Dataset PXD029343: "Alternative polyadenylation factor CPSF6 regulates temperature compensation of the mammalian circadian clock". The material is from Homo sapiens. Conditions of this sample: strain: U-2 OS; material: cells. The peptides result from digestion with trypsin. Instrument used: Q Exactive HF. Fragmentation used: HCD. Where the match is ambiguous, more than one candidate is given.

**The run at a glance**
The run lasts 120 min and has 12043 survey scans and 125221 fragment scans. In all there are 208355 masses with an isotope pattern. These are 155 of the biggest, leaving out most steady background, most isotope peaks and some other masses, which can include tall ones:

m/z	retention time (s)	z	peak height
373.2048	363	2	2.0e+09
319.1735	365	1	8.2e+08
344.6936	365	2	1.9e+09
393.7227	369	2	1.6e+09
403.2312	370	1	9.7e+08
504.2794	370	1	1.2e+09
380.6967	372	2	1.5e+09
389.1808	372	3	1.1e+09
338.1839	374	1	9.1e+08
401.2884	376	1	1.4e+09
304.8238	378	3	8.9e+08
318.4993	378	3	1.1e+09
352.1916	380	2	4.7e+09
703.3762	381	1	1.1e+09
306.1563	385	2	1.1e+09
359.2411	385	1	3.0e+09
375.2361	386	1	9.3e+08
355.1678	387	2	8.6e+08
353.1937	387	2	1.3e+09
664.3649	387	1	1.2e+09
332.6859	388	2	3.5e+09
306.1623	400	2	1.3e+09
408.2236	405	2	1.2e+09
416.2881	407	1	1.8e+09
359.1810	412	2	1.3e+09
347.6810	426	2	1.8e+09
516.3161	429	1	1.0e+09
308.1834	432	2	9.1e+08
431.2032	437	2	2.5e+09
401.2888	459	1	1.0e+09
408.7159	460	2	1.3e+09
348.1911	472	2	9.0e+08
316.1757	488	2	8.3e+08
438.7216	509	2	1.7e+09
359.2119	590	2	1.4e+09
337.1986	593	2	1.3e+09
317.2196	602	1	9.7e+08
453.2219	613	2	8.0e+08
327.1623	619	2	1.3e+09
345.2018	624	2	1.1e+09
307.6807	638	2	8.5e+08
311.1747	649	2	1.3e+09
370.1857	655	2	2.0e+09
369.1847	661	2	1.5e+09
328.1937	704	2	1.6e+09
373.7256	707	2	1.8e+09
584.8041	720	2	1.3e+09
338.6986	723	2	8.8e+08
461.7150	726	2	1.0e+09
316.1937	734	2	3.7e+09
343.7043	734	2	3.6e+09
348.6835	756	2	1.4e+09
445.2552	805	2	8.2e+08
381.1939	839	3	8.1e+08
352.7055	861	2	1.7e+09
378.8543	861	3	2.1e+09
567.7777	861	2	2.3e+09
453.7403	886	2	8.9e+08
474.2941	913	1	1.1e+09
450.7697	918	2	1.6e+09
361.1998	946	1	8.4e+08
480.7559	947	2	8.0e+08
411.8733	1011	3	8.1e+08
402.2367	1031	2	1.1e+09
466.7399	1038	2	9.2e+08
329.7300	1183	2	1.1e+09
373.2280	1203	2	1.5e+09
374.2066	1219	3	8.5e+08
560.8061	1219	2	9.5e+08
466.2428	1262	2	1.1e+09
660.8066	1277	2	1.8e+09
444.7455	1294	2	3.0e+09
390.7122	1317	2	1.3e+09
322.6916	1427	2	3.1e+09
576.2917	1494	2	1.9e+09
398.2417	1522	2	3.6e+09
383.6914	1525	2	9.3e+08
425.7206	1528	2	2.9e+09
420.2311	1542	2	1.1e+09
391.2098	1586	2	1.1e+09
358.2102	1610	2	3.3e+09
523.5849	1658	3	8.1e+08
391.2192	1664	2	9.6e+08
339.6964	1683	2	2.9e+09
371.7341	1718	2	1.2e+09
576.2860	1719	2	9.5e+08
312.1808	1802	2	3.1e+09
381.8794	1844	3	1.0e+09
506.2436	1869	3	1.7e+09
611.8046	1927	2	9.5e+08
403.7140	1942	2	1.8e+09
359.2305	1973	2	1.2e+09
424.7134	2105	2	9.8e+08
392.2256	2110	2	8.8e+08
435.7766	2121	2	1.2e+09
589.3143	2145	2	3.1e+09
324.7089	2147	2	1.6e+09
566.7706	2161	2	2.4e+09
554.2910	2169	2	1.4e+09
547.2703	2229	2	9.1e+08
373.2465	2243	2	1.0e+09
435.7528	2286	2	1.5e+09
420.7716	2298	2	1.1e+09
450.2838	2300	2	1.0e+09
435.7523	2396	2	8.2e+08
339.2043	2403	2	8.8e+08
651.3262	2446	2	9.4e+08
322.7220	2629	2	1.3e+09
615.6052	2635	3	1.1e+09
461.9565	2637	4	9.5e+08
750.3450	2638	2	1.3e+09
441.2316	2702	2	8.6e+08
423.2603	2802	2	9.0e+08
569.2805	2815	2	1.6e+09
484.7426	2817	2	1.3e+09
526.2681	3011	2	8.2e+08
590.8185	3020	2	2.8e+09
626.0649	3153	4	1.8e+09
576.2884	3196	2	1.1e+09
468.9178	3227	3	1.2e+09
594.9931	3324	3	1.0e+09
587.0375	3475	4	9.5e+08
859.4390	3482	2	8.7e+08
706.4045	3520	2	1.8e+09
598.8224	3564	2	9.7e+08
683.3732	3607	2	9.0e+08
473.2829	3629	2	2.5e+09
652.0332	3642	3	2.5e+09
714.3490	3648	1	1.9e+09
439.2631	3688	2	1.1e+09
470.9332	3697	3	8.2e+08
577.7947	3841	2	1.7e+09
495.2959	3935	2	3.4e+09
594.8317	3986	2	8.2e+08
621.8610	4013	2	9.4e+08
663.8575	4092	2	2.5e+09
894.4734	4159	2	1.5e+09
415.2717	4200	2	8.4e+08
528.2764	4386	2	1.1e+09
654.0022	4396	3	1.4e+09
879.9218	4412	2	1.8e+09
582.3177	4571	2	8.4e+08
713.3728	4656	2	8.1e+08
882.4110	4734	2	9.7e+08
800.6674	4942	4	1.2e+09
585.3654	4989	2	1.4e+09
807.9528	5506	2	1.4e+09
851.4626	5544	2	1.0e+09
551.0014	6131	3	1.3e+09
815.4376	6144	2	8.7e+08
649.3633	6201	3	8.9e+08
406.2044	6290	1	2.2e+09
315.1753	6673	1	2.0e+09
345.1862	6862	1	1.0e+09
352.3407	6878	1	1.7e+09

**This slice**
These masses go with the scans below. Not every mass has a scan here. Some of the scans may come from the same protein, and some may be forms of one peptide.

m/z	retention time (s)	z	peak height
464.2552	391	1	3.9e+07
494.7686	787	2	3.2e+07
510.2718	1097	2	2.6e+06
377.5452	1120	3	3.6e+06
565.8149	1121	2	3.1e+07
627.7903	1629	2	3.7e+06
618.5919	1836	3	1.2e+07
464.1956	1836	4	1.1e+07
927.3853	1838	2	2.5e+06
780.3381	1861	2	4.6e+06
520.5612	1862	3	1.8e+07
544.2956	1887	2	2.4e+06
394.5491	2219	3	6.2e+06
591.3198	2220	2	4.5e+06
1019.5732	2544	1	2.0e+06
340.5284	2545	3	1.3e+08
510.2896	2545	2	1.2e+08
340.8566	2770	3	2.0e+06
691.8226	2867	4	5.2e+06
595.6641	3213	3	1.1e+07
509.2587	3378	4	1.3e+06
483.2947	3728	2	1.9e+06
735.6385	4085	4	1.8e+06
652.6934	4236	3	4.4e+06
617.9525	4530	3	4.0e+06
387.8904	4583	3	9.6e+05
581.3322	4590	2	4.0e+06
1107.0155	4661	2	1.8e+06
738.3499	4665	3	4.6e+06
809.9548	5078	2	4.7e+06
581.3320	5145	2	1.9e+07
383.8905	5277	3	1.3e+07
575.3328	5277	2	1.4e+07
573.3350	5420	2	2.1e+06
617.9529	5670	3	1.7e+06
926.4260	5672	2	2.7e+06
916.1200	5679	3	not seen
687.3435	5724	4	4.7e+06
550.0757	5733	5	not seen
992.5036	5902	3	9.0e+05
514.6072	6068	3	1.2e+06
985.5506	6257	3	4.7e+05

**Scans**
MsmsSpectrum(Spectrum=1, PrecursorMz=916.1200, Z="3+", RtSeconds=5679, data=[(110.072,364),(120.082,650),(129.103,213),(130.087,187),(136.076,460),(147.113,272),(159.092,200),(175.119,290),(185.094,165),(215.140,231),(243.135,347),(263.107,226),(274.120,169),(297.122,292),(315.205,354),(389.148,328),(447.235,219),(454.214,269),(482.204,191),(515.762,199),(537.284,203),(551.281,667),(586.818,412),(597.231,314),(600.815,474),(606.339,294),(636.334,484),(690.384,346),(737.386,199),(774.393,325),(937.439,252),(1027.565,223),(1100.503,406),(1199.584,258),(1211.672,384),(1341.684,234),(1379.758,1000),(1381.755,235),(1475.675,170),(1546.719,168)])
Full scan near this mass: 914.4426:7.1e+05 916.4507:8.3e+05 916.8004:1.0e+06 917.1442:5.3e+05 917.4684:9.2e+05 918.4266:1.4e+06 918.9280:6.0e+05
Fragment matches: immonium H 110.07; immonium F 120.08; y(1)-H2O 129.10; y(1)-NH3 130.09; immonium Y 136.08; y(1) 147.11; a(2) 215.14; b(2) 243.14; y(3) 447.24; b(9)++ 515.76; b(10)++ 551.28; b(11)++ 600.82; b(12)++ 636.33; b(14)++ 774.39; y(7) 937.44; y(8) 1100.50; y(9) 1199.58; y(11) 1475.68; y(12) 1546.72
Suggested sequence: LELVHHGPM[Oxidation]AVAFEVYDDFLHYK
How sure: 90%

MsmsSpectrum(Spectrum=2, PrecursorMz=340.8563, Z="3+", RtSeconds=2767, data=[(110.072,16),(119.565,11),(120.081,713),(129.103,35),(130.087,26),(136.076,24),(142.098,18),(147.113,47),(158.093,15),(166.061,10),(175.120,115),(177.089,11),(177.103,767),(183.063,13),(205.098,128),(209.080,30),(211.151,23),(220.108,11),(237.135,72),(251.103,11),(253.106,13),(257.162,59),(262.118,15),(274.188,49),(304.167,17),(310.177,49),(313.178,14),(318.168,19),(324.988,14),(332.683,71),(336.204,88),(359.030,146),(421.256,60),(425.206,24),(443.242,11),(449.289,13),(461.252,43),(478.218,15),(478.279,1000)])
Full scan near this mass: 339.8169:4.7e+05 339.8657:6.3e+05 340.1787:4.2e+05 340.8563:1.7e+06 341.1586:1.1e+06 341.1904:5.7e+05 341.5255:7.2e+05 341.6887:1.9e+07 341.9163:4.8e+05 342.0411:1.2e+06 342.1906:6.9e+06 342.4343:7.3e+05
Fragment matches: immonium H 110.07; immonium F 120.08; y(1)-H2O 129.10; y(1)-NH3 130.09; immonium Y 136.08; y(1) 147.11; b(2) 237.14; y(2) 310.18; b(3) 336.20; y(3) 425.21; b(4) 449.29
Suggested sequence: VHVIFN[Deamidated]YK
How sure: 95%

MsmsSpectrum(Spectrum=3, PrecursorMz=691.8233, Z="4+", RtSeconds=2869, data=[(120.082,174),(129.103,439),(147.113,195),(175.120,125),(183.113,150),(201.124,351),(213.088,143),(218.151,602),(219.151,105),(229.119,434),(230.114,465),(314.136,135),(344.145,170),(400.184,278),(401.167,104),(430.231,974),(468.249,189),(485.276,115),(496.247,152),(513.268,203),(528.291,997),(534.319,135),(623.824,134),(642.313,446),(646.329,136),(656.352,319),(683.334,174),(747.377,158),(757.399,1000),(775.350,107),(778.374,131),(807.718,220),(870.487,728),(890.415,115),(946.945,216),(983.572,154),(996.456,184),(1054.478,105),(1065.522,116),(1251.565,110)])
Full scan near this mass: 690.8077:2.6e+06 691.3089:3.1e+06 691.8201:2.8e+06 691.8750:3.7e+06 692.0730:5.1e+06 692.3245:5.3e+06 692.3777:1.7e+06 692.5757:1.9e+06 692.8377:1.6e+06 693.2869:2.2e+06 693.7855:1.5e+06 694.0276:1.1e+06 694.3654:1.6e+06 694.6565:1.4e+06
Fragment matches: y(1)-H2O 129.10; y(1) 147.11; a(2) 201.12; y(2) 218.15; b(2) 229.12; int. DPT 314.14; b(3) 344.15; int. PTDS 401.17; y(4) 430.23; y(11)++ 623.82; y(6) 642.31; y(20)+++ 775.35; y(21)+++ 807.72; y(16)++ 946.95
Suggested sequence: IDDPTDSKPEDW[Trp->Kynurenin]DKPEHIPDPDAK
How sure: 35%

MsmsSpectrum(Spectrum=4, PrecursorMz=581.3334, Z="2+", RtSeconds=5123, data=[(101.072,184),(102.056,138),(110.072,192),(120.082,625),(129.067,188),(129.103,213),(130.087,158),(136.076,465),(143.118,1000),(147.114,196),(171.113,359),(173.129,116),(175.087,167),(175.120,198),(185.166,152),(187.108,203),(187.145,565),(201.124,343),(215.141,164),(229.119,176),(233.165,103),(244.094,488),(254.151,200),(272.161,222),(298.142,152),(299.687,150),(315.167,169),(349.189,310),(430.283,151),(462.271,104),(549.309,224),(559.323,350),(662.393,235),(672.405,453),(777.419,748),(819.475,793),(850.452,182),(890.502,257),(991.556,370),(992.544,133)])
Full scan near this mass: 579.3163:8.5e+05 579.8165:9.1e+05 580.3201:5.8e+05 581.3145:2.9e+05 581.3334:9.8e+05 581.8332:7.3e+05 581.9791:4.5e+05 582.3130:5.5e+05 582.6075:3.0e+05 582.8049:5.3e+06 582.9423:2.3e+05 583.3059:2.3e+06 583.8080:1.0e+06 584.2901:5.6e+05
Fragment matches: y(1)-H2O 129.10; y(1)-NH3 130.09; a(2) 143.12; y(1) 147.11; b(2) 171.11; b(3)-H2O 254.15; b(3) 272.16; y(2) 349.19; y(3) 462.27; y(4) 549.31; y(5) 662.39; y(6) 777.42; y(7) 890.50; y(8) 991.56
Suggested sequence: GITIDISLW[Oxidation]K
How sure: 90%

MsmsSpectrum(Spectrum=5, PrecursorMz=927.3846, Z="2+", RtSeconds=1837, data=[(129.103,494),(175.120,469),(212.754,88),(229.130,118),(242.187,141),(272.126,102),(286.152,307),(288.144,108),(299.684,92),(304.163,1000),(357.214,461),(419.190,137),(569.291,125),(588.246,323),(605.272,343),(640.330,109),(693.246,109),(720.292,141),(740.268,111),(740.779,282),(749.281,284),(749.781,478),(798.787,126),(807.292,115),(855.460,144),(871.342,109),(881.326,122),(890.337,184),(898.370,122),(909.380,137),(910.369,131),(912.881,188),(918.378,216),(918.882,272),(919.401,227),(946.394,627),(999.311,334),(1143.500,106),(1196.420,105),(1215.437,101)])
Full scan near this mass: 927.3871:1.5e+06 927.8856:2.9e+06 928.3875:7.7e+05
Fragment matches: y(1) 175.12; b(2) 242.19; y(2)-H2O 286.15; y(2) 304.16; b(3) 357.21; y(3) 419.19; b(5) 569.29; y(4)-NH3 588.25; y(4) 605.27; b(6) 640.33; y(5) 720.29; y(12)-H2O++ 740.27; y(12)++ 749.28; y(12)++ iso1 749.78; b(8) 855.46; precursor-H2O++ 918.38; precursor-NH3++ 918.88; y(7) 999.31; y(9)-H2O 1196.42
Suggested sequence: IKDPDASKPEDWDER plus an iron(III) ion in place of three protons (+52.911 Da), site not determined
How sure: 90%

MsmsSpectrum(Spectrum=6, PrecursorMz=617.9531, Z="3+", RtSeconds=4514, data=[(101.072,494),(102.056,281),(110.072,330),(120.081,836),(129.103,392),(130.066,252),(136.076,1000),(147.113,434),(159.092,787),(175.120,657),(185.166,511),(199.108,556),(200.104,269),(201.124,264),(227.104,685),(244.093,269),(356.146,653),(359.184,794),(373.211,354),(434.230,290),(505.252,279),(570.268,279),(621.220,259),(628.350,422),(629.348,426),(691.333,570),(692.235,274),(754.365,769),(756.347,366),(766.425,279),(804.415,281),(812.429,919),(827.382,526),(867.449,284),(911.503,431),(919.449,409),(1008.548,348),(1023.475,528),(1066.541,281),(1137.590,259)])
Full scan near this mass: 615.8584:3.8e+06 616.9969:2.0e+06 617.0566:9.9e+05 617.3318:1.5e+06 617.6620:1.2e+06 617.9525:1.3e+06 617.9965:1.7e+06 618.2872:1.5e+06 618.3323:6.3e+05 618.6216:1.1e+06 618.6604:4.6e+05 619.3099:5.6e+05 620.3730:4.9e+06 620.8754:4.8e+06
Fragment matches: immonium Q 101.07; immonium E 102.06; immonium W 159.09; y(1) 175.12; y(2)-H2O 359.18; y(3) 505.25; b(5) 621.22; y(4) 691.33; y(5) 804.42; y(6) 919.45
Suggested sequence: M[Oxidation]TDQEAIQDLWQW[Oxidation]R
How sure: 40%

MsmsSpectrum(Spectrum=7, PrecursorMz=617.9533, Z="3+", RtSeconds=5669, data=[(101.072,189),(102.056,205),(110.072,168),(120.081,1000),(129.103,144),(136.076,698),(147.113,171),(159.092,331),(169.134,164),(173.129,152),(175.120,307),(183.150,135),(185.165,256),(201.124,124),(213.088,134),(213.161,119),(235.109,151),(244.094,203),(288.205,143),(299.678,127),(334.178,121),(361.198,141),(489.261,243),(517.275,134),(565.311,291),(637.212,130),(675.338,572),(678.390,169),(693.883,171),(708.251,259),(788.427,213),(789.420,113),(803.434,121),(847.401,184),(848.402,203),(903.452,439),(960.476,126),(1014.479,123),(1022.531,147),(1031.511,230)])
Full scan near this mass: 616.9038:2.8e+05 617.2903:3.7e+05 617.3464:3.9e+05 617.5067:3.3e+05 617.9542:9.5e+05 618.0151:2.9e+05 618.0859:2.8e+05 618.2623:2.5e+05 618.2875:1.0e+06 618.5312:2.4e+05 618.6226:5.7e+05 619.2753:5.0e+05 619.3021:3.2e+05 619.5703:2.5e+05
Fragment matches: immonium Q 101.07; immonium E 102.06; immonium W 159.09; y(1) 175.12; y(2) 361.20; y(3) 489.26; b(5) 637.21; y(4) 675.34; b(6) 708.25; y(5) 788.43; y(6) 903.45; y(7)-NH3 1014.48; y(7) 1031.51
Suggested sequence: M[Dioxidation]TDQEAIQDLWQWR
How sure: 85%

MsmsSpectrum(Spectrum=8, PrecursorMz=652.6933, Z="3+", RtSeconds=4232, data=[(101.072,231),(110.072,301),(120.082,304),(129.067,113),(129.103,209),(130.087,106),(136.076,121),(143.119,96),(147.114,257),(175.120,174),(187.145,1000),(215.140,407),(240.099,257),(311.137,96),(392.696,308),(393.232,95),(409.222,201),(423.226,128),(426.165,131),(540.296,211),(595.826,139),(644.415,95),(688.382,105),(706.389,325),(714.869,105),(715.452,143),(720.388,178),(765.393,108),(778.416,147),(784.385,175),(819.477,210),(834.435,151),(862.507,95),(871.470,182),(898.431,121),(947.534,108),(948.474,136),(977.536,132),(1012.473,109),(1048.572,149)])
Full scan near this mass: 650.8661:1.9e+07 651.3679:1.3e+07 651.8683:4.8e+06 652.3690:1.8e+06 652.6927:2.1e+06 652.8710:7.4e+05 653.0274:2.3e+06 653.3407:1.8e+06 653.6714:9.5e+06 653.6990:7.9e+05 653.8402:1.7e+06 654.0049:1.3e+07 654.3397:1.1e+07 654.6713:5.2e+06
Fragment matches: immonium Q 101.07; immonium H 110.07; immonium F 120.08; y(1)-H2O 129.10; y(1)-NH3 130.09; y(1) 147.11; a(2) 187.15; b(2) 215.14; y(3) 423.23; y(12)++ 714.87; y(13)++ 765.39; y(6) 778.42; y(15)++ 871.47
Suggested sequence: TLIVTHSNQALNQLFEK
How sure: 90%

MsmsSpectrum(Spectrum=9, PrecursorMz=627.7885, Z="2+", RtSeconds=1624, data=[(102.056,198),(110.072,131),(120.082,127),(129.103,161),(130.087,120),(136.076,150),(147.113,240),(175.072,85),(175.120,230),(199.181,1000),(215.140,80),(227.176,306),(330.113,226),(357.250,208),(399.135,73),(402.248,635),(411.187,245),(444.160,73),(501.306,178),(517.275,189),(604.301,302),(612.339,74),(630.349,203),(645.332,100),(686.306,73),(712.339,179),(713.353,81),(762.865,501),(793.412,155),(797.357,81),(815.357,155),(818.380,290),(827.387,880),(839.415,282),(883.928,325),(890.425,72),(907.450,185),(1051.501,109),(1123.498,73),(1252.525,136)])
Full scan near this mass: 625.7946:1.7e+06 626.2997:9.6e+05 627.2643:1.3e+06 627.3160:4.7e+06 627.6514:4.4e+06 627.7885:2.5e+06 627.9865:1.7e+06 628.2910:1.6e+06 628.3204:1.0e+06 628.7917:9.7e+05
Fragment matches: a(1) 102.06; y(1)-H2O 129.10; y(1)-NH3 130.09; immonium Y 136.08; y(1) 147.11; b(3)-H2O 330.11; y(3) 357.25; b(4)-H2O 444.16; y(5) 501.31; y(6)-H2O 612.34; y(6) 630.35; y(7) 793.41; y(8)-NH3 890.43; y(8) 907.45
Suggested sequence: EAM[Oxidation]NYEGSPIK
How sure: 99%

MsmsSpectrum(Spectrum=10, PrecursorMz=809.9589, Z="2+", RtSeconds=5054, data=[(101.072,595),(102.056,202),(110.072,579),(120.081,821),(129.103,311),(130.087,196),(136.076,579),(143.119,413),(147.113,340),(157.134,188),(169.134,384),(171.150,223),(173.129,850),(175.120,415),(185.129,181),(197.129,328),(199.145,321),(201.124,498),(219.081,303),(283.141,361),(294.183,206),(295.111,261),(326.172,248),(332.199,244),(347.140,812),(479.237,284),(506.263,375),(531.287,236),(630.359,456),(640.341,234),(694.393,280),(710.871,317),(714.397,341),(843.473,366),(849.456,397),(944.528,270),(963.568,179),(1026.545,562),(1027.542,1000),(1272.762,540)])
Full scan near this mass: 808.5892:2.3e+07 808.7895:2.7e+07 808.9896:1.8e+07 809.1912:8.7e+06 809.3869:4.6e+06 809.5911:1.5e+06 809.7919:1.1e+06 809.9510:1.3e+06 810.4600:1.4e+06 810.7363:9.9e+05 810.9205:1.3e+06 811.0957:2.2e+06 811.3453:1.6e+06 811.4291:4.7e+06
Fragment matches: immonium Q 101.07; immonium E 102.06; immonium F 120.08; y(1)-H2O 129.10; y(1)-NH3 130.09; y(1) 147.11; y(2)-NH3 201.12; b(2) 219.08; b(3)-CH4SO 283.14; b(3) 347.14; y(12) 1272.76
Suggested sequence: M[Oxidation]AQPIVAFTVVEVAK
How sure: 60%

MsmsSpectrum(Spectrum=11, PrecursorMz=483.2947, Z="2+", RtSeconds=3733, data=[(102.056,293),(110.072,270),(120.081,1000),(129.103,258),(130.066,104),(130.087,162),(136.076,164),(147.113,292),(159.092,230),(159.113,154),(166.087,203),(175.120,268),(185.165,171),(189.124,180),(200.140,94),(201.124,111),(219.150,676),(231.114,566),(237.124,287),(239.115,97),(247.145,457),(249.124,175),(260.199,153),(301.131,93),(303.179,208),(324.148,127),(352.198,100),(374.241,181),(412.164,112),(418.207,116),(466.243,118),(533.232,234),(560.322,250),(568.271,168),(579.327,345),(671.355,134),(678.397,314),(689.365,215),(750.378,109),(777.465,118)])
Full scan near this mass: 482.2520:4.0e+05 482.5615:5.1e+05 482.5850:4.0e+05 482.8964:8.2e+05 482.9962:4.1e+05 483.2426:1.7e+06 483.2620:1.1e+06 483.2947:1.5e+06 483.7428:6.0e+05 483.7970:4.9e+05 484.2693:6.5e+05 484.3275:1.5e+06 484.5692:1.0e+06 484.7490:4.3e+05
Fragment matches: immonium H 110.07; y(2) 189.12; b(2) 239.12; b(3) 352.20; b(4) 466.24; b(5) 579.33; b(6) 678.40; b(7) 777.47
Suggested sequence: THINIVVIG
How sure: 99%

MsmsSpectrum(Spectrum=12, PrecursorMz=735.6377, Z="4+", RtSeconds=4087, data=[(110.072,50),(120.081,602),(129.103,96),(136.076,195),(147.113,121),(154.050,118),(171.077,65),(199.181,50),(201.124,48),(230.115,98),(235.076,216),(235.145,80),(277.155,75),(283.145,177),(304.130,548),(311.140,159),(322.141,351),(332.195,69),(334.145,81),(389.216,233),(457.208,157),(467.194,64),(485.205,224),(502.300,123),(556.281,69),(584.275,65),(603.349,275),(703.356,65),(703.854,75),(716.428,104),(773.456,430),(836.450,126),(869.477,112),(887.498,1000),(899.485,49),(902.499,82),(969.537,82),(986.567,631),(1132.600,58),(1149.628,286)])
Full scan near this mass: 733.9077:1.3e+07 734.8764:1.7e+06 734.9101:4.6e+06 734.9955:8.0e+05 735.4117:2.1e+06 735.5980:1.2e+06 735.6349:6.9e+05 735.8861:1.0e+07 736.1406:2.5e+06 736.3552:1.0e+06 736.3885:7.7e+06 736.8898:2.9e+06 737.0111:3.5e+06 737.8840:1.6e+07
Fragment matches: immonium H 110.07; y(1)-H2O 129.10; y(1) 147.11; b(2)-CH4SO 171.08; y(2)-NH3 201.12; b(2) 235.08; b(3) 334.15; y(23)+++ 836.45; y(24)+++ 869.48; y(16)++ 899.49; y(25)+++ 902.50
Suggested sequence: SM[Oxidation]VVADSVSHITQHLQHQALHSISVAK
How sure: 60%

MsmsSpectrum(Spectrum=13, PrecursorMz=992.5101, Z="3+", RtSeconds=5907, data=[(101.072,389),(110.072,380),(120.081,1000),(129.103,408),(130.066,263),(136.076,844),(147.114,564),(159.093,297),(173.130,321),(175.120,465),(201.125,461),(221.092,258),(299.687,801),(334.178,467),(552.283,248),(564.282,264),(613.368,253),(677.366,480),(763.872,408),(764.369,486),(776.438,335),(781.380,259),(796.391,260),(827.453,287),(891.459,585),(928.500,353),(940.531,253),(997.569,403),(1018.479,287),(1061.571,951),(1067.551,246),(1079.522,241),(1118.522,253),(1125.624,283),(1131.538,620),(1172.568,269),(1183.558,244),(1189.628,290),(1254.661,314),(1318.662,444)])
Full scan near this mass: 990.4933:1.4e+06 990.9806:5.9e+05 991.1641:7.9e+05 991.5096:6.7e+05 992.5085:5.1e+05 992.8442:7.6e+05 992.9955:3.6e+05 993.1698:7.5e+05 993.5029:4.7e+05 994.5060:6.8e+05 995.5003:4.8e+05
Fragment matches: immonium Q 101.07; immonium H 110.07; immonium Y 136.08; y(1) 175.12; b(2) 221.09; b(3) 334.18; y(4) 564.28; y(5)-CH4SO 613.37; y(5) 677.37; b(14)-H2O++ 763.87; b(14)-NH3++ 764.37; y(6) 776.44; y(7) 891.46; y(9)-CH4SO 997.57; b(9) 1018.48; y(9) 1061.57; b(10)-CH4SO 1067.55; y(10)-CH4SO 1125.62; b(10) 1131.54; y(10) 1189.63; y(11) 1318.66
Suggested sequence: YGLVM[Oxidation]TEAHLPSQTLEQGLDVLEIM[Oxidation]R
How sure: 90%

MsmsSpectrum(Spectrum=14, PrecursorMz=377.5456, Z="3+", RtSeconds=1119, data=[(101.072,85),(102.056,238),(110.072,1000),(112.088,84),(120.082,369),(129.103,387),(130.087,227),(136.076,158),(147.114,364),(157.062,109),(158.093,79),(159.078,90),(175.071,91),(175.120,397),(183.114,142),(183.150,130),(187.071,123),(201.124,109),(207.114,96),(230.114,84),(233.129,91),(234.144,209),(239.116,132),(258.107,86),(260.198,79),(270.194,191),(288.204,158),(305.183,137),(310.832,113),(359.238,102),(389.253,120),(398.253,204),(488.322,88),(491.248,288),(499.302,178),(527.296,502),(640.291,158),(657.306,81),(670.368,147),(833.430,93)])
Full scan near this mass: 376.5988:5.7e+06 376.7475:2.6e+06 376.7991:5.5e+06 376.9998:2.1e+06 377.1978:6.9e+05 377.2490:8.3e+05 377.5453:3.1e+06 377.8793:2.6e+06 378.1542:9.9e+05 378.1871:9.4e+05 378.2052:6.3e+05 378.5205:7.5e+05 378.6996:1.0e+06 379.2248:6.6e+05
Fragment matches: immonium Q 101.07; immonium E 102.06; immonium R-NH3 112.09; y(1)-H2O 129.10; y(1)-NH3 130.09; y(1) 147.11; int. AAS 230.11; y(2) 234.14; b(2) 270.19; y(3) 305.18; b(3) 398.25; y(5) 491.25; a(4) 499.30; b(4) 527.30
Suggested sequence: RLQELDAASK
How sure: 99%

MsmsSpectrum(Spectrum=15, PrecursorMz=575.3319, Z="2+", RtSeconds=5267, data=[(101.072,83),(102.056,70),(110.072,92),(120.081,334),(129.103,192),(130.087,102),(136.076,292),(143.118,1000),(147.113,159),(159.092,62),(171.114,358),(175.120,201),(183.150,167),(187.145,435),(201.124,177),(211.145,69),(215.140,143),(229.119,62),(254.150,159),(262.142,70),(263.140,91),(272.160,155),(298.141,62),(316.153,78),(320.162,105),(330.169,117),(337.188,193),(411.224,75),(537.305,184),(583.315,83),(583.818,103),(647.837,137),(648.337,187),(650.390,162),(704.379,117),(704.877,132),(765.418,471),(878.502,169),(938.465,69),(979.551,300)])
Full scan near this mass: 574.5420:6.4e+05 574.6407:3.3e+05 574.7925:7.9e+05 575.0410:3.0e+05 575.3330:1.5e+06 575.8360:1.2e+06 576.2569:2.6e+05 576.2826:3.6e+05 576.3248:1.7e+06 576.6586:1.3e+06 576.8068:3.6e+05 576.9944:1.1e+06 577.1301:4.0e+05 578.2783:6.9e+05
Compared with scan 4, this peptide measures about 12.00 Da lighter. The peaks in common include scan 4's b(2), b(3) and y(1). Moved by the same mass: that scan's y(2) to 337.19, y(4) to 537.31, y(5) to 650.39, y(6) to 765.42, y(7) to 878.50.
Fragment matches: y(1)-H2O 129.10; y(1)-NH3 130.09; a(2) 143.12; y(1) 147.11; immonium W 159.09; b(2) 171.11; int. IT-CO 187.15; int. IS 201.12; int. IT 215.14; int. ID 229.12; b(3)-H2O 254.15; b(3) 272.16; int. DIS-H2O 298.14; int. DIS 316.15; y(2)-NH3 320.16; int. TID 330.17; y(2) 337.19; y(4) 537.31; y(5) 650.39; y(6) 765.42; y(7) 878.50; y(8) 979.55
Suggested sequence: GITIDISLW[Trp->Kynurenin]K
How sure: 90%

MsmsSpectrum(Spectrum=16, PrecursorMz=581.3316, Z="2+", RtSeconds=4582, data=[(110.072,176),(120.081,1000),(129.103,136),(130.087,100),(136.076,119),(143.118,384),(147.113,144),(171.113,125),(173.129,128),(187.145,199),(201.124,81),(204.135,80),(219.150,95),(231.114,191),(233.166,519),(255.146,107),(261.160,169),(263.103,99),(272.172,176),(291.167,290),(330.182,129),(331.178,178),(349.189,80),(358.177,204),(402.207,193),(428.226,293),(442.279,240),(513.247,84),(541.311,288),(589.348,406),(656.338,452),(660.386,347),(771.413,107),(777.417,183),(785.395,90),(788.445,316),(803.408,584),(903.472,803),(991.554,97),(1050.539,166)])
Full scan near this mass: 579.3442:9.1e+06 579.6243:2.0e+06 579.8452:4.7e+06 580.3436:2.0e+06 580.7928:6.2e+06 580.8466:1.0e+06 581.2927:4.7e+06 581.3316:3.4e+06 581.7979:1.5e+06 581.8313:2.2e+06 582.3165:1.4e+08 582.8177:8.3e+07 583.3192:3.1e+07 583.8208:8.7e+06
Fragment matches: y(1)-H2O 129.10; y(1)-NH3 130.09; a(2) 143.12; y(1) 147.11; b(2) 171.11; y(2)-H2O 331.18; y(2) 349.19; y(6) 777.42; y(8) 991.55
Suggested sequence: GITIDISLW[Oxidation]K
How sure: 40%

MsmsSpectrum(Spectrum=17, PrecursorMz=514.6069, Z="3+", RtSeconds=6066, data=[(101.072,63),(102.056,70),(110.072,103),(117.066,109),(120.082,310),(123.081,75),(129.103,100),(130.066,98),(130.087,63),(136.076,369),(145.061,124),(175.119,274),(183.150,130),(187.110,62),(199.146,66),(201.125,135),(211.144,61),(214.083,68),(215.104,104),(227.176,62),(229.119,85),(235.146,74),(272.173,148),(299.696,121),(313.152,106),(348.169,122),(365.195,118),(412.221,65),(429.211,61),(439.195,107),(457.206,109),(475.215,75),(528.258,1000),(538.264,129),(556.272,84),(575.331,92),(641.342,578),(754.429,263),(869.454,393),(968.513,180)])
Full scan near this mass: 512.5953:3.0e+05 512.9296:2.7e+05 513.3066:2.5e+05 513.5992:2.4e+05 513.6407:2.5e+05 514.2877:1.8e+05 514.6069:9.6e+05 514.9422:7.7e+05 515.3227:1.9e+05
Fragment matches: a(2) 117.07; immonium Y 136.08; b(2) 145.06; y(1) 175.12; int. SV 187.11; int. VV 199.15; int. DL-CO 201.13; b(3)-H2O 214.08; int. VD 215.10; int. LL 227.18; int. DL 229.12; y(2)-NH3 348.17; y(2) 365.20; b(6)-H2O 457.21; b(6) 475.22; y(3) 528.26; b(7)-H2O 556.27; y(4) 641.34; y(5) 754.43; y(6) 869.45; y(7) 968.51
Suggested sequence: GSSGSVVVDLLYW[Trp->Kynurenin]R
How sure: 90%

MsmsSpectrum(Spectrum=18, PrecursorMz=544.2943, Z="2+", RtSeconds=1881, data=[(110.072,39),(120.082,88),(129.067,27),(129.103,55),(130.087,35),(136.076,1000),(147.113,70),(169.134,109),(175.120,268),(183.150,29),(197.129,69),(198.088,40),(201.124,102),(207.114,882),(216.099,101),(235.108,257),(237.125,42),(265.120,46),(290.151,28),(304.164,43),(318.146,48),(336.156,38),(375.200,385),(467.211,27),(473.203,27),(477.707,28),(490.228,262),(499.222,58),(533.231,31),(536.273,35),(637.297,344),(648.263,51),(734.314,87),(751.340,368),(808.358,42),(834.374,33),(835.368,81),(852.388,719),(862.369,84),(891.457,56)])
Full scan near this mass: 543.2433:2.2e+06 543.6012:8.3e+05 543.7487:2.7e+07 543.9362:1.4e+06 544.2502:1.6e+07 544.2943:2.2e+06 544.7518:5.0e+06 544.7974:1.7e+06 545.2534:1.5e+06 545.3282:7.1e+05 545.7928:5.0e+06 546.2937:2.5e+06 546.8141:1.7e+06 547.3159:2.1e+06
Fragment matches: no ion series assigned
Suggested sequence: unidentified

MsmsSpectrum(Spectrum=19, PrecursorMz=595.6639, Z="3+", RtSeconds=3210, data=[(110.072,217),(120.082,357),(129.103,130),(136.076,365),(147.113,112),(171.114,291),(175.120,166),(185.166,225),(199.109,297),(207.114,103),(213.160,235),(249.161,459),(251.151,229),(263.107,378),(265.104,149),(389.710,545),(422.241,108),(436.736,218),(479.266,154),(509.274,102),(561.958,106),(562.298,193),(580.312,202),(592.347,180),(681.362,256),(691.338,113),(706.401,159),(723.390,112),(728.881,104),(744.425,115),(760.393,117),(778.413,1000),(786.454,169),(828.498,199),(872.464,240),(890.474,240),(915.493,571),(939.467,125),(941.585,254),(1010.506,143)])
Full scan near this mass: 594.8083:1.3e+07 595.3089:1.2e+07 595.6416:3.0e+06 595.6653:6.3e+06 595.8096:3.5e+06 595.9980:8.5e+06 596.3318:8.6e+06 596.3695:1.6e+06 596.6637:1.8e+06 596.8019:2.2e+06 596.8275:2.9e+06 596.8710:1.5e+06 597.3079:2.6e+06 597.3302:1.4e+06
Fragment matches: immonium H 110.07; immonium F 120.08; y(1)-H2O 129.10; y(1) 147.11; int. PT-CO 171.11; a(2) 185.17; int. PT 199.11; b(2) 213.16; y(8)++ 389.71; y(4) 422.24; b(4) 479.27; y(5) 509.27; y(6)-H2O 562.30; y(6) 580.31; b(5) 592.35; y(7) 681.36; y(8) 778.41; b(8)-H2O 890.47
Suggested sequence: IVHELNTTVPTASFAGK
How sure: 90%

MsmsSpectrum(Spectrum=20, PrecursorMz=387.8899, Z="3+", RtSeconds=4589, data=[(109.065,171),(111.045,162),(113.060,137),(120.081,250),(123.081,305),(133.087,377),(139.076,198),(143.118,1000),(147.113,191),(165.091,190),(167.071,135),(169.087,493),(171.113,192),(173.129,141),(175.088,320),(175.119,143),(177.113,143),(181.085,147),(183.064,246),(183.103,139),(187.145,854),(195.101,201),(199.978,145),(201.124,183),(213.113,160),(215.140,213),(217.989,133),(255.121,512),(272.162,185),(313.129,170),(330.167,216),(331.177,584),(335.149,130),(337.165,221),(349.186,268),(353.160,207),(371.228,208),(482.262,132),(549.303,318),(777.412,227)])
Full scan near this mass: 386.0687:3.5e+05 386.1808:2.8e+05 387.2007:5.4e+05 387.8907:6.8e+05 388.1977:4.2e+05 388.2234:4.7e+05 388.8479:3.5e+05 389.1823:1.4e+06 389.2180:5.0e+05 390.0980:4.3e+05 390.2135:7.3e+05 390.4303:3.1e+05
The same neutral mass as scan 4, at another charge, but 9 min earlier. The peaks in common include scan 4's b(2), b(3), y(1), y(2), y(4) and y(6).
Fragment matches: a(2) 143.12; y(1) 147.11; b(2) 171.11; b(3) 272.16; int. TID 330.17; y(2)-H2O 331.18; y(2) 349.19; b(5)-H2O 482.26; y(4) 549.30; y(6) 777.41
Suggested sequence: GITIDISLW[Oxidation]K
How sure: 90%

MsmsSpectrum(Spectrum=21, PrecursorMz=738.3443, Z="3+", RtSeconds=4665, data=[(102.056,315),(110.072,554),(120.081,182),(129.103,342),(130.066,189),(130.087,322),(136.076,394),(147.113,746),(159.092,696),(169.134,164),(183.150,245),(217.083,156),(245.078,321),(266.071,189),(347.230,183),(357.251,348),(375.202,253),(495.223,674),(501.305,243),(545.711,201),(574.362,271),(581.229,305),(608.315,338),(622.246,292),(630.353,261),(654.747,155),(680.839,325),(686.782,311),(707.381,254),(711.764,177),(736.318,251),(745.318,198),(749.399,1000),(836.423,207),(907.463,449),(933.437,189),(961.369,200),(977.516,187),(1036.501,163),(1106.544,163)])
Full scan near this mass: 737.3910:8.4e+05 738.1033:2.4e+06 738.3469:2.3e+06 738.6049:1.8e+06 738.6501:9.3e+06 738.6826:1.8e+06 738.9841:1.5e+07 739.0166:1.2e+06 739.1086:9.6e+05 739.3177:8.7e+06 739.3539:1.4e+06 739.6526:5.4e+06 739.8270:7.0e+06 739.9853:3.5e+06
Fragment matches: immonium E 102.06; immonium F 120.08; y(6)++ 375.20; y(6) 749.40; y(8) 977.52; y(9) 1106.54
Suggested sequence: VM[Oxidation]EM[Oxidation]ADGIEVEDLPQFTTR
How sure: 60%

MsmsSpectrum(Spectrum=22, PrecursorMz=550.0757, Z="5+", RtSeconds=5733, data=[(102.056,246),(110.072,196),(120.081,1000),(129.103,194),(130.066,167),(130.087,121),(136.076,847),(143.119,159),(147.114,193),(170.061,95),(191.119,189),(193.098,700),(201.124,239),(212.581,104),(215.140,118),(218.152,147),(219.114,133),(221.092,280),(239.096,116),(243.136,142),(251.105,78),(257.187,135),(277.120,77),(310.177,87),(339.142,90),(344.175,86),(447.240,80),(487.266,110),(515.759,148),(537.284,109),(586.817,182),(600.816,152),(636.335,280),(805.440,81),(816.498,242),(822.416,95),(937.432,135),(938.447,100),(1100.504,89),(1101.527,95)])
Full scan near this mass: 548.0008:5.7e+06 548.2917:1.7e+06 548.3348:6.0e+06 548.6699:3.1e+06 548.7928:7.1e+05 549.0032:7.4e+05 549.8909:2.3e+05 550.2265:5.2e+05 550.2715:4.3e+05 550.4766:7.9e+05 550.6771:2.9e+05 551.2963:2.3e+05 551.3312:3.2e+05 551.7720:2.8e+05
Same neutral mass as scan 1, in a different charge state. The peaks in common include scan 1's b(2), b(9)++, b(11)++, b(12)++, y(1), y(3), y(7) and y(8).
Fragment matches: immonium E 102.06; immonium H 110.07; immonium F 120.08; y(1)-H2O 129.10; y(1)-NH3 130.09; immonium Y 136.08; y(1) 147.11; int. AF-CO 191.12; a(2) 215.14; int. AF 219.11; b(2) 243.14; int. FE 277.12; y(2) 310.18; b(9)+++ 344.18; y(3) 447.24; b(9)++ 515.76; b(11)++ 600.82; b(12)++ 636.34; y(6) 822.42; y(7) 937.43; y(8) 1100.50
Suggested sequence: LELVHHGPM[Oxidation]AVAFEVYDDFLHYK
How sure: 90%

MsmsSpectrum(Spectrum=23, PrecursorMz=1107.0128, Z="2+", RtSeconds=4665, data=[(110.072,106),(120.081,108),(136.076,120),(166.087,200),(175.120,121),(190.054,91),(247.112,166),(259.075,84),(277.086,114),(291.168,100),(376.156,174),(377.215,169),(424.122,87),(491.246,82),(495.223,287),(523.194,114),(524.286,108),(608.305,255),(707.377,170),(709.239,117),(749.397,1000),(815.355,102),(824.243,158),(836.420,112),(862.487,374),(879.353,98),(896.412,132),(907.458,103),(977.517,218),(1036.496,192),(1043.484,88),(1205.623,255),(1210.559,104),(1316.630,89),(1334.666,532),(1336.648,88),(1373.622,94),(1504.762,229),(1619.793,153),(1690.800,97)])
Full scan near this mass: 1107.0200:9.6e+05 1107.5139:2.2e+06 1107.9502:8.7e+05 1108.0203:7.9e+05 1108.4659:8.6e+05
Fragment matches: immonium F 120.08; y(1) 175.12; b(2) 247.11; int. M[Oxidation]E-H2O 259.08; int. M[Oxidation]E 277.09; b(3) 376.16; y(3) 377.22; int. M[Oxidation]EM[Oxidation] 424.12; b(4) 523.19; y(4) 524.29; y(6) 749.40; y(7) 862.49; b(8) 879.35; y(8) 977.52; b(10)-CH4SO 1043.48; y(10) 1205.62; y(11)-H2O 1316.63; y(11) 1334.67; y(13) 1504.76; y(14) 1619.79
Suggested sequence: VM[Oxidation]EM[Oxidation]ADGIEVEDLPQFTTR
How sure: 99%

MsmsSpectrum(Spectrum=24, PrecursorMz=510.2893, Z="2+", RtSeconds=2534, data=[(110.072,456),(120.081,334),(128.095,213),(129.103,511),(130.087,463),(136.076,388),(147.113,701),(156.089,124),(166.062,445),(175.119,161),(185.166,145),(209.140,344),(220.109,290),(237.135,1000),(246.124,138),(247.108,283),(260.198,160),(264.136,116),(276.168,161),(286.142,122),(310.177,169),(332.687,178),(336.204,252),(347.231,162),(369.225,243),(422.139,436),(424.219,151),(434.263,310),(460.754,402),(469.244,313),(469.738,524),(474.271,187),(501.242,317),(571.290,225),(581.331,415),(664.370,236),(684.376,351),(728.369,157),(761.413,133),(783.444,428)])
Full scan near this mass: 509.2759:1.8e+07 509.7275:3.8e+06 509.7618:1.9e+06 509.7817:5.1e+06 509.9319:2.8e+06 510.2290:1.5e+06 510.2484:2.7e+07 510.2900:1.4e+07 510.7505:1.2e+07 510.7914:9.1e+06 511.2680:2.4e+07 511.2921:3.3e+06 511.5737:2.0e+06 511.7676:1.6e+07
Compared with scan 2, the neutral mass is about 0.98 Da lighter. The peaks in common include scan 2's b(2), b(3), y(1) and y(2). Shifted by that mass: scan 2's y(3) to 424.22.
Fragment matches: immonium H 110.07; immonium F 120.08; y(1)-H2O 129.10; y(1)-NH3 130.09; immonium Y 136.08; y(1) 147.11; a(2) 209.14; b(2) 237.14; y(2) 310.18; b(3) 336.20; y(3) 424.22; y(7)++ 460.75; int. VIFN 474.27; y(4) 571.29; y(5) 684.38; y(6) 783.44
Suggested sequence: VHVIFNYK
How sure: 99%

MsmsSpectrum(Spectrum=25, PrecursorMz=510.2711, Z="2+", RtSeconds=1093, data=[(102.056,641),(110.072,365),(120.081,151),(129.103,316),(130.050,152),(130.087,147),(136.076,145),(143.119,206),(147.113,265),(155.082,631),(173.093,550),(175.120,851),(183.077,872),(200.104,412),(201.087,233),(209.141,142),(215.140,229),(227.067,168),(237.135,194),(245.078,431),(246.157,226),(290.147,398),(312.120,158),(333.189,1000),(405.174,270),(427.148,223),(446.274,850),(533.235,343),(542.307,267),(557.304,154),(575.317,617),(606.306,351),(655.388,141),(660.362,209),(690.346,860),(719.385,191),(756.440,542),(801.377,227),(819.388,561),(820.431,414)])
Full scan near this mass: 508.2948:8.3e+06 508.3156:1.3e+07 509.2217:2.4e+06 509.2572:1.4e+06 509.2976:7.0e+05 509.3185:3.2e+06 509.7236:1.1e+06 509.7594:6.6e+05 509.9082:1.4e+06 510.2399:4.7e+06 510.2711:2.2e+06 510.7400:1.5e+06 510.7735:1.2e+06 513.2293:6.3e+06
Fragment matches: y(1) 175.12; b(2)-NH3 183.08; b(2) 200.10; y(5)-CH4SO 542.31; y(5) 606.31; y(6)-CH4SO 655.39; y(6) 719.39; y(7)-CH4SO 756.44; y(7) 820.43
Suggested sequence: AQTLAM[Oxidation]NVR
How sure: 99%

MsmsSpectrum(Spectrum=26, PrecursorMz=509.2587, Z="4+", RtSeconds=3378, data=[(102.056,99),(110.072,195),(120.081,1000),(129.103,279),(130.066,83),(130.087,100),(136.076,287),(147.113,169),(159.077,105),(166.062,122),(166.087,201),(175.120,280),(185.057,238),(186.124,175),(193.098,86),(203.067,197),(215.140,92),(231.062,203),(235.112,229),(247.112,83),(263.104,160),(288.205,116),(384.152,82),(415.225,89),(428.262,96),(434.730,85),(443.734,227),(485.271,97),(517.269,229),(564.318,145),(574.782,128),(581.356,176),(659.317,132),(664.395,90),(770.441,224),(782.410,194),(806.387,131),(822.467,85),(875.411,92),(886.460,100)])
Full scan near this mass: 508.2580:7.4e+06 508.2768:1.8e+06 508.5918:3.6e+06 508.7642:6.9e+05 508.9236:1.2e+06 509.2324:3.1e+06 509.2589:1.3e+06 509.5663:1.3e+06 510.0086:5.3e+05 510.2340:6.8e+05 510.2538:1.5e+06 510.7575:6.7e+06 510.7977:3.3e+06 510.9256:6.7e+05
Fragment matches: immonium E 102.06; immonium H 110.07; immonium F 120.08; y(1)-H2O 129.10; y(1)-NH3 130.09; y(1) 147.11; int. PGDN 384.15; y(5) 564.32; b(8) 875.41
Suggested sequence: HHEALSEALPGDNVGFNVK
How sure: 60%

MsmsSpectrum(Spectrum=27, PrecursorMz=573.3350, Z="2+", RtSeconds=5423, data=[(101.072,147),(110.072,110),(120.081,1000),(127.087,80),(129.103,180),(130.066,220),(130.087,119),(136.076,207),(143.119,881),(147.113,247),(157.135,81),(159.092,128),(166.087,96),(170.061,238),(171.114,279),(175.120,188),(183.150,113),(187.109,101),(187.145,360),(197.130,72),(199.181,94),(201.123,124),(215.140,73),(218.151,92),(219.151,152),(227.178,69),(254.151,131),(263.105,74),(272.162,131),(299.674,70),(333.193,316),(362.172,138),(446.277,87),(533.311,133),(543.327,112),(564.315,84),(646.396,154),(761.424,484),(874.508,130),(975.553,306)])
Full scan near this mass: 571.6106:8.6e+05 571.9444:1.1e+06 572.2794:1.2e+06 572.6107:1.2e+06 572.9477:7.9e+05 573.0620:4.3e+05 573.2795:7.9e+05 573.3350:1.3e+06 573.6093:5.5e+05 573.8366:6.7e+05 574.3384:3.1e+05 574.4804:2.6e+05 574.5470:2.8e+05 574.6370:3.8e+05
Relative to scan 15, this peptide measures about 3.99 Da lighter. The peaks in common include that scan's b(2), b(3) and y(1). Shifted by that mass: that scan's y(2) to 333.19, y(4) to 533.31, y(5) to 646.40, y(6) to 761.42, y(7) to 874.51.
Fragment matches: y(1)-H2O 129.10; y(1)-NH3 130.09; a(2) 143.12; y(1) 147.11; immonium W 159.09; b(2) 171.11; int. IT-CO 187.15; int. IT-H2O 197.13; int. IS 201.12; int. IT 215.14; b(3)-H2O 254.15; b(3) 272.16; y(2) 333.19; y(3) 446.28; y(4) 533.31; y(5) 646.40; y(6) 761.42; y(7) 874.51; y(8) 975.55
Suggested sequence: GITIDISLWK
How sure: 99%

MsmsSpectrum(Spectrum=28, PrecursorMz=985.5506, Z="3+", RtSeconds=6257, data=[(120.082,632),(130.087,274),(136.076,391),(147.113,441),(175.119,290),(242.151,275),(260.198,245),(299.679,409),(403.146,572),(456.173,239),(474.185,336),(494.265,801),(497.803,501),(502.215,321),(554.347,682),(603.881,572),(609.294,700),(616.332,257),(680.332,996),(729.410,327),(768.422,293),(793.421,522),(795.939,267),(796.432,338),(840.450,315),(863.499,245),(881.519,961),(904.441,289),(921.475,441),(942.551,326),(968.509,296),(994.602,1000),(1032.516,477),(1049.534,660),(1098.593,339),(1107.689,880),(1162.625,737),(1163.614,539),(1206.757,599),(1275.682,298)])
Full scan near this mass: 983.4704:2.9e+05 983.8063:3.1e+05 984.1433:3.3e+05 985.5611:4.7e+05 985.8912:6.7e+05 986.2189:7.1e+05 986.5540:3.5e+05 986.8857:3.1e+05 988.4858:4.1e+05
Fragment matches: y(1)-NH3 130.09; y(1) 147.11; int. LQ 242.15; y(2) 260.20; int. GTED 403.15; y(4) 494.27; y(5) 609.29; y(6)-CH4SO 616.33; y(6) 680.33; b(8) 768.42; y(7) 793.42; b(9)-H2O 863.50; b(9) 881.52; y(8)-NH3 904.44; y(8) 921.48; b(10) 994.60; y(9)-NH3 1032.52; y(9) 1049.53; b(11) 1107.69; y(10) 1162.63; b(12) 1206.76; y(11) 1275.68
Suggested sequence: LPGLNTATILLVGTEDALLQQLADSM[Oxidation]LK
How sure: 99%

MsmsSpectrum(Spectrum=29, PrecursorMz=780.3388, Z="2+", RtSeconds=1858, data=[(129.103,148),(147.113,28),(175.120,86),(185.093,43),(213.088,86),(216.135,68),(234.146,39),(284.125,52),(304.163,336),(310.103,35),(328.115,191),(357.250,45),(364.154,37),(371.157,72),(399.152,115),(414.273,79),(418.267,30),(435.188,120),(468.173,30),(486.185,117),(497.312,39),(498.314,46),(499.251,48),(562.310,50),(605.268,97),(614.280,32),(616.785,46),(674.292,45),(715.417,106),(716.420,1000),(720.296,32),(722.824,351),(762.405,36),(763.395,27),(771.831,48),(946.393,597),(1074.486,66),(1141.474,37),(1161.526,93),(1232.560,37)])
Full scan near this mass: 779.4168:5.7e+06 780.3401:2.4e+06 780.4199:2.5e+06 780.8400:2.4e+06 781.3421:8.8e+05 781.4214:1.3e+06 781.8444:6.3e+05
Against scan 5, the neutral mass is about 294.09 Da lighter. Recurring here: scan 5's y(1), y(2), y(4) and y(5).
Fragment matches: y(1) 175.12; a(2) 185.09; b(2) 213.09; int. SK 216.14; int. PDA 284.13; y(2) 304.16; b(3)-H2O 310.10; b(3) 328.12; a(4) 371.16; b(4) 399.15; b(5)-H2O 468.17; b(5) 486.19; int. PDASK 499.25; y(4) 605.27; b(6) 614.28; y(10)++ 616.79; y(11)++ 674.29; y(5) 720.30; y(12)++ 722.82; precursor-NH3++ 771.83; y(7) 946.39; y(8) 1074.49; b(10) 1141.47; y(9) 1161.53; y(10) 1232.56
Suggested sequence: DPDASKPEDWDER
How sure: 99%

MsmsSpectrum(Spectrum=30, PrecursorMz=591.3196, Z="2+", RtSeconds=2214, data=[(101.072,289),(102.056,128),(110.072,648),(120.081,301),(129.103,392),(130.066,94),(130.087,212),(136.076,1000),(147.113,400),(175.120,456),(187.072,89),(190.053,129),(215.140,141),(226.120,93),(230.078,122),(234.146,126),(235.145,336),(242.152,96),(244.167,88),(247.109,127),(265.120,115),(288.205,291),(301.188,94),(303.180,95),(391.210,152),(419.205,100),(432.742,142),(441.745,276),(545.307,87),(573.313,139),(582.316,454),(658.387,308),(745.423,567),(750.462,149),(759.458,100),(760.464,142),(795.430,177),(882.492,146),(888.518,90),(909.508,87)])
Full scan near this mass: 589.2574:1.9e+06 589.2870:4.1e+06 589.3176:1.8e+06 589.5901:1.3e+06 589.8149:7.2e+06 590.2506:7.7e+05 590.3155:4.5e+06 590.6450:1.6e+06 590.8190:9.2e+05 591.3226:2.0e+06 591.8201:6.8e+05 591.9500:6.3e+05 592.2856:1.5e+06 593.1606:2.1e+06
Fragment matches: immonium Q 101.07; a(1) 102.06; immonium H 110.07; y(1) 175.12; b(2) 187.07; int. LQ 242.15; y(2) 288.21; b(4)-H2O 419.21; y(7)-H2O++ 432.74; y(7)++ 441.75; y(4) 545.31; precursor-H2O++ 582.32; y(5) 658.39; y(6) 745.42; y(7) 882.49
Suggested sequence: EGLHSLQEIR
How sure: 99%

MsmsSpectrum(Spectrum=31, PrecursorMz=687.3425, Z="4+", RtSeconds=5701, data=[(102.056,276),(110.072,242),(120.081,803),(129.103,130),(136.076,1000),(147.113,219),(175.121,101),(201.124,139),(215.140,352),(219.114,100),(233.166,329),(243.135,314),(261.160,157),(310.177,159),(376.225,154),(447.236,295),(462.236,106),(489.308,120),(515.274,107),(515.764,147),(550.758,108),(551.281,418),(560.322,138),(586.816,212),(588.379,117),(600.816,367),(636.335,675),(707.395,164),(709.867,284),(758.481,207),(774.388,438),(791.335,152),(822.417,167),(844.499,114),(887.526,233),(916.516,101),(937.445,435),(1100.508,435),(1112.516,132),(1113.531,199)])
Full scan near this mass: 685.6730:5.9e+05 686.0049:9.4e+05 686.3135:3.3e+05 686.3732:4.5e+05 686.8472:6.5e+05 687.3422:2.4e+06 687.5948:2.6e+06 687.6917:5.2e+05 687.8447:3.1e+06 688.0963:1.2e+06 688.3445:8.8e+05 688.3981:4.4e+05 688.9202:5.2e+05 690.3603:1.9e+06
Same neutral mass as scan 22, in a different charge state. Recurring here: that scan's b(11)++, b(12)++, y(1), y(2), y(3), y(6), y(7) and y(8).
Fragment matches: immonium E 102.06; immonium H 110.07; immonium F 120.08; y(1)-H2O 129.10; immonium Y 136.08; y(1) 147.11; a(2) 215.14; int. AF 219.11; int. FL-CO 233.17; b(2) 243.14; int. FL 261.16; y(2) 310.18; y(3) 447.24; b(9)++ 515.76; y(8)++ 550.76; b(10)++ 551.28; y(4) 560.32; b(11)++ 600.82; b(12)++ 636.34; y(5) 707.40; b(13)++ 709.87; b(14)++ 774.39; y(6) 822.42; y(7) 937.45; y(8) 1100.51
Suggested sequence: LELVHHGPM[Oxidation]AVAFEVYDDFLHYK
How sure: 99%

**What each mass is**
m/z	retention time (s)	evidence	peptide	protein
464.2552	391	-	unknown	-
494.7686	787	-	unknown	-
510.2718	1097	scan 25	AQTLAM[Oxidation]NVR	MICA
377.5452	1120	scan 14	RLQELDAASK	CLTB
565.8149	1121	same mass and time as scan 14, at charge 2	RLQELDAASK	CLTB
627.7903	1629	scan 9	EAM[Oxidation]NYEGSPIK	NPM1
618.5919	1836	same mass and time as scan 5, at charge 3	IKDPDASKPEDWDER with an iron(III) ion in place of three protons (+52.911 Da) (unlocalised)	CALR
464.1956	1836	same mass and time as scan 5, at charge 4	IKDPDASKPEDWDER with an iron(III) ion in place of three protons (+52.911 Da) (unlocalised)	CALR
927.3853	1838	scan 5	IKDPDASKPEDWDER + an iron(III) ion in place of three protons (+52.911 Da) (site open)	CALR
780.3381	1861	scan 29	DPDASKPEDWDER	CALR
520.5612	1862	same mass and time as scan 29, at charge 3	DPDASKPEDWDER	CALR
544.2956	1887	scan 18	unknown	-
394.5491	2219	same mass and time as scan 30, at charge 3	EGLHSLQEIR	MICA
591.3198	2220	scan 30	EGLHSLQEIR	MICA
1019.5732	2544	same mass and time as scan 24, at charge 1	VHVIFNYK	CALR
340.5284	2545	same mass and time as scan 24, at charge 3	VHVIFNYK	CALR
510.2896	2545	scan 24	VHVIFNYK	CALR
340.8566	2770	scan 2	VHVIFN[Deamidated]YK	CALR
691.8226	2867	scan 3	IDDPTDSKPEDW[Trp->Kynurenin]DKPEHIPDPDAK (only a guess)	CALR, if the peptide is right
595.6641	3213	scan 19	IVHELNTTVPTASFAGK	MIX23
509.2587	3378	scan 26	HHEALSEALPGDNVGFNVK (uncertain)	EEF1A1 (or a close relative), if the peptide is right
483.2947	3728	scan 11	THINIVVIG	EEF1A1 (or a close relative)
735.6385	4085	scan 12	SM[Oxidation]VVADSVSHITQHLQHQALHSISVAK (uncertain)	WASHC4, if the peptide is right
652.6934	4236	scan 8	TLIVTHSNQALNQLFEK	AQR
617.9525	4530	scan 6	M[Oxidation]TDQEAIQDLWQW[Oxidation]R (only a guess)	NPM1, if the peptide is right
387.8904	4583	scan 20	GITIDISLW[Oxidation]K	EEF1A1 (or a close relative)
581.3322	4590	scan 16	GITIDISLW[Oxidation]K (only a guess)	EEF1A1 (or a close relative), if the peptide is right
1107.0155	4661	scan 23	VM[Oxidation]EM[Oxidation]ADGIEVEDLPQFTTR	CDKN2AIPNL
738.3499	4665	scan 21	VM[Oxidation]EM[Oxidation]ADGIEVEDLPQFTTR (uncertain)	CDKN2AIPNL, if the peptide is right
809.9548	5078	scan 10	M[Oxidation]AQPIVAFTVVEVAK (uncertain)	AQR, if the peptide is right
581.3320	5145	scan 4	GITIDISLW[Oxidation]K	EEF1A1 (or a close relative)
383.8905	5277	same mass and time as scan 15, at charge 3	GITIDISLW[Trp->Kynurenin]K	EEF1A1 (or a close relative)
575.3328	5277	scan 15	GITIDISLW[Trp->Kynurenin]K	EEF1A1 (or a close relative)
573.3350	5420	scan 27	GITIDISLWK	EEF1A1 (or a close relative)
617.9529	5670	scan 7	M[Dioxidation]TDQEAIQDLWQWR	NPM1
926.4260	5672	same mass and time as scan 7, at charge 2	M[Dioxidation]TDQEAIQDLWQWR	NPM1
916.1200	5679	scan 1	LELVHHGPM[Oxidation]AVAFEVYDDFLHYK	CTSC
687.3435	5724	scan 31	LELVHHGPM[Oxidation]AVAFEVYDDFLHYK	CTSC
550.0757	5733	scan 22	LELVHHGPM[Oxidation]AVAFEVYDDFLHYK	CTSC
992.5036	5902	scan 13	YGLVM[Oxidation]TEAHLPSQTLEQGLDVLEIM[Oxidation]R	WASHC4
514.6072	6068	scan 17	GSSGSVVVDLLYW[Trp->Kynurenin]R	a variant or close relative of RTN4
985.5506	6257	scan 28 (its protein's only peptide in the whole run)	LPGLNTATILLVGTEDALLQQLADSM[Oxidation]LK	CENPM (rests on one peptide)

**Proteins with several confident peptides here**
- Scans 2, 5, 24 and 29: 3 peptides of Calreticulin (CALR, P27797). These scans cover residues 144-151 and 208-222 of its 417 residues. Scan 3 may belong here too.
- Scans 4, 11, 15, 20 and 27: 2 peptides of Elongation factor 1-alpha 1 (EEF1A1, P68104). These scans cover residues 6-14 and 70-79 of its 462 residues. Each could also come from a close relative. Scans 16 and 26 may belong here too.
- Scans 7 and 9: 2 peptides of Nucleophosmin (NPM1, P06748). These scans cover residues 63-73 and 278-291 of its 294 residues. Scan 6 may belong here too.
- Scans 25 and 30: 2 peptides of MHC class I polypeptide-related sequence A (MICA, Q29983). These scans cover residues 108-117 and 158-166 of its 383 residues.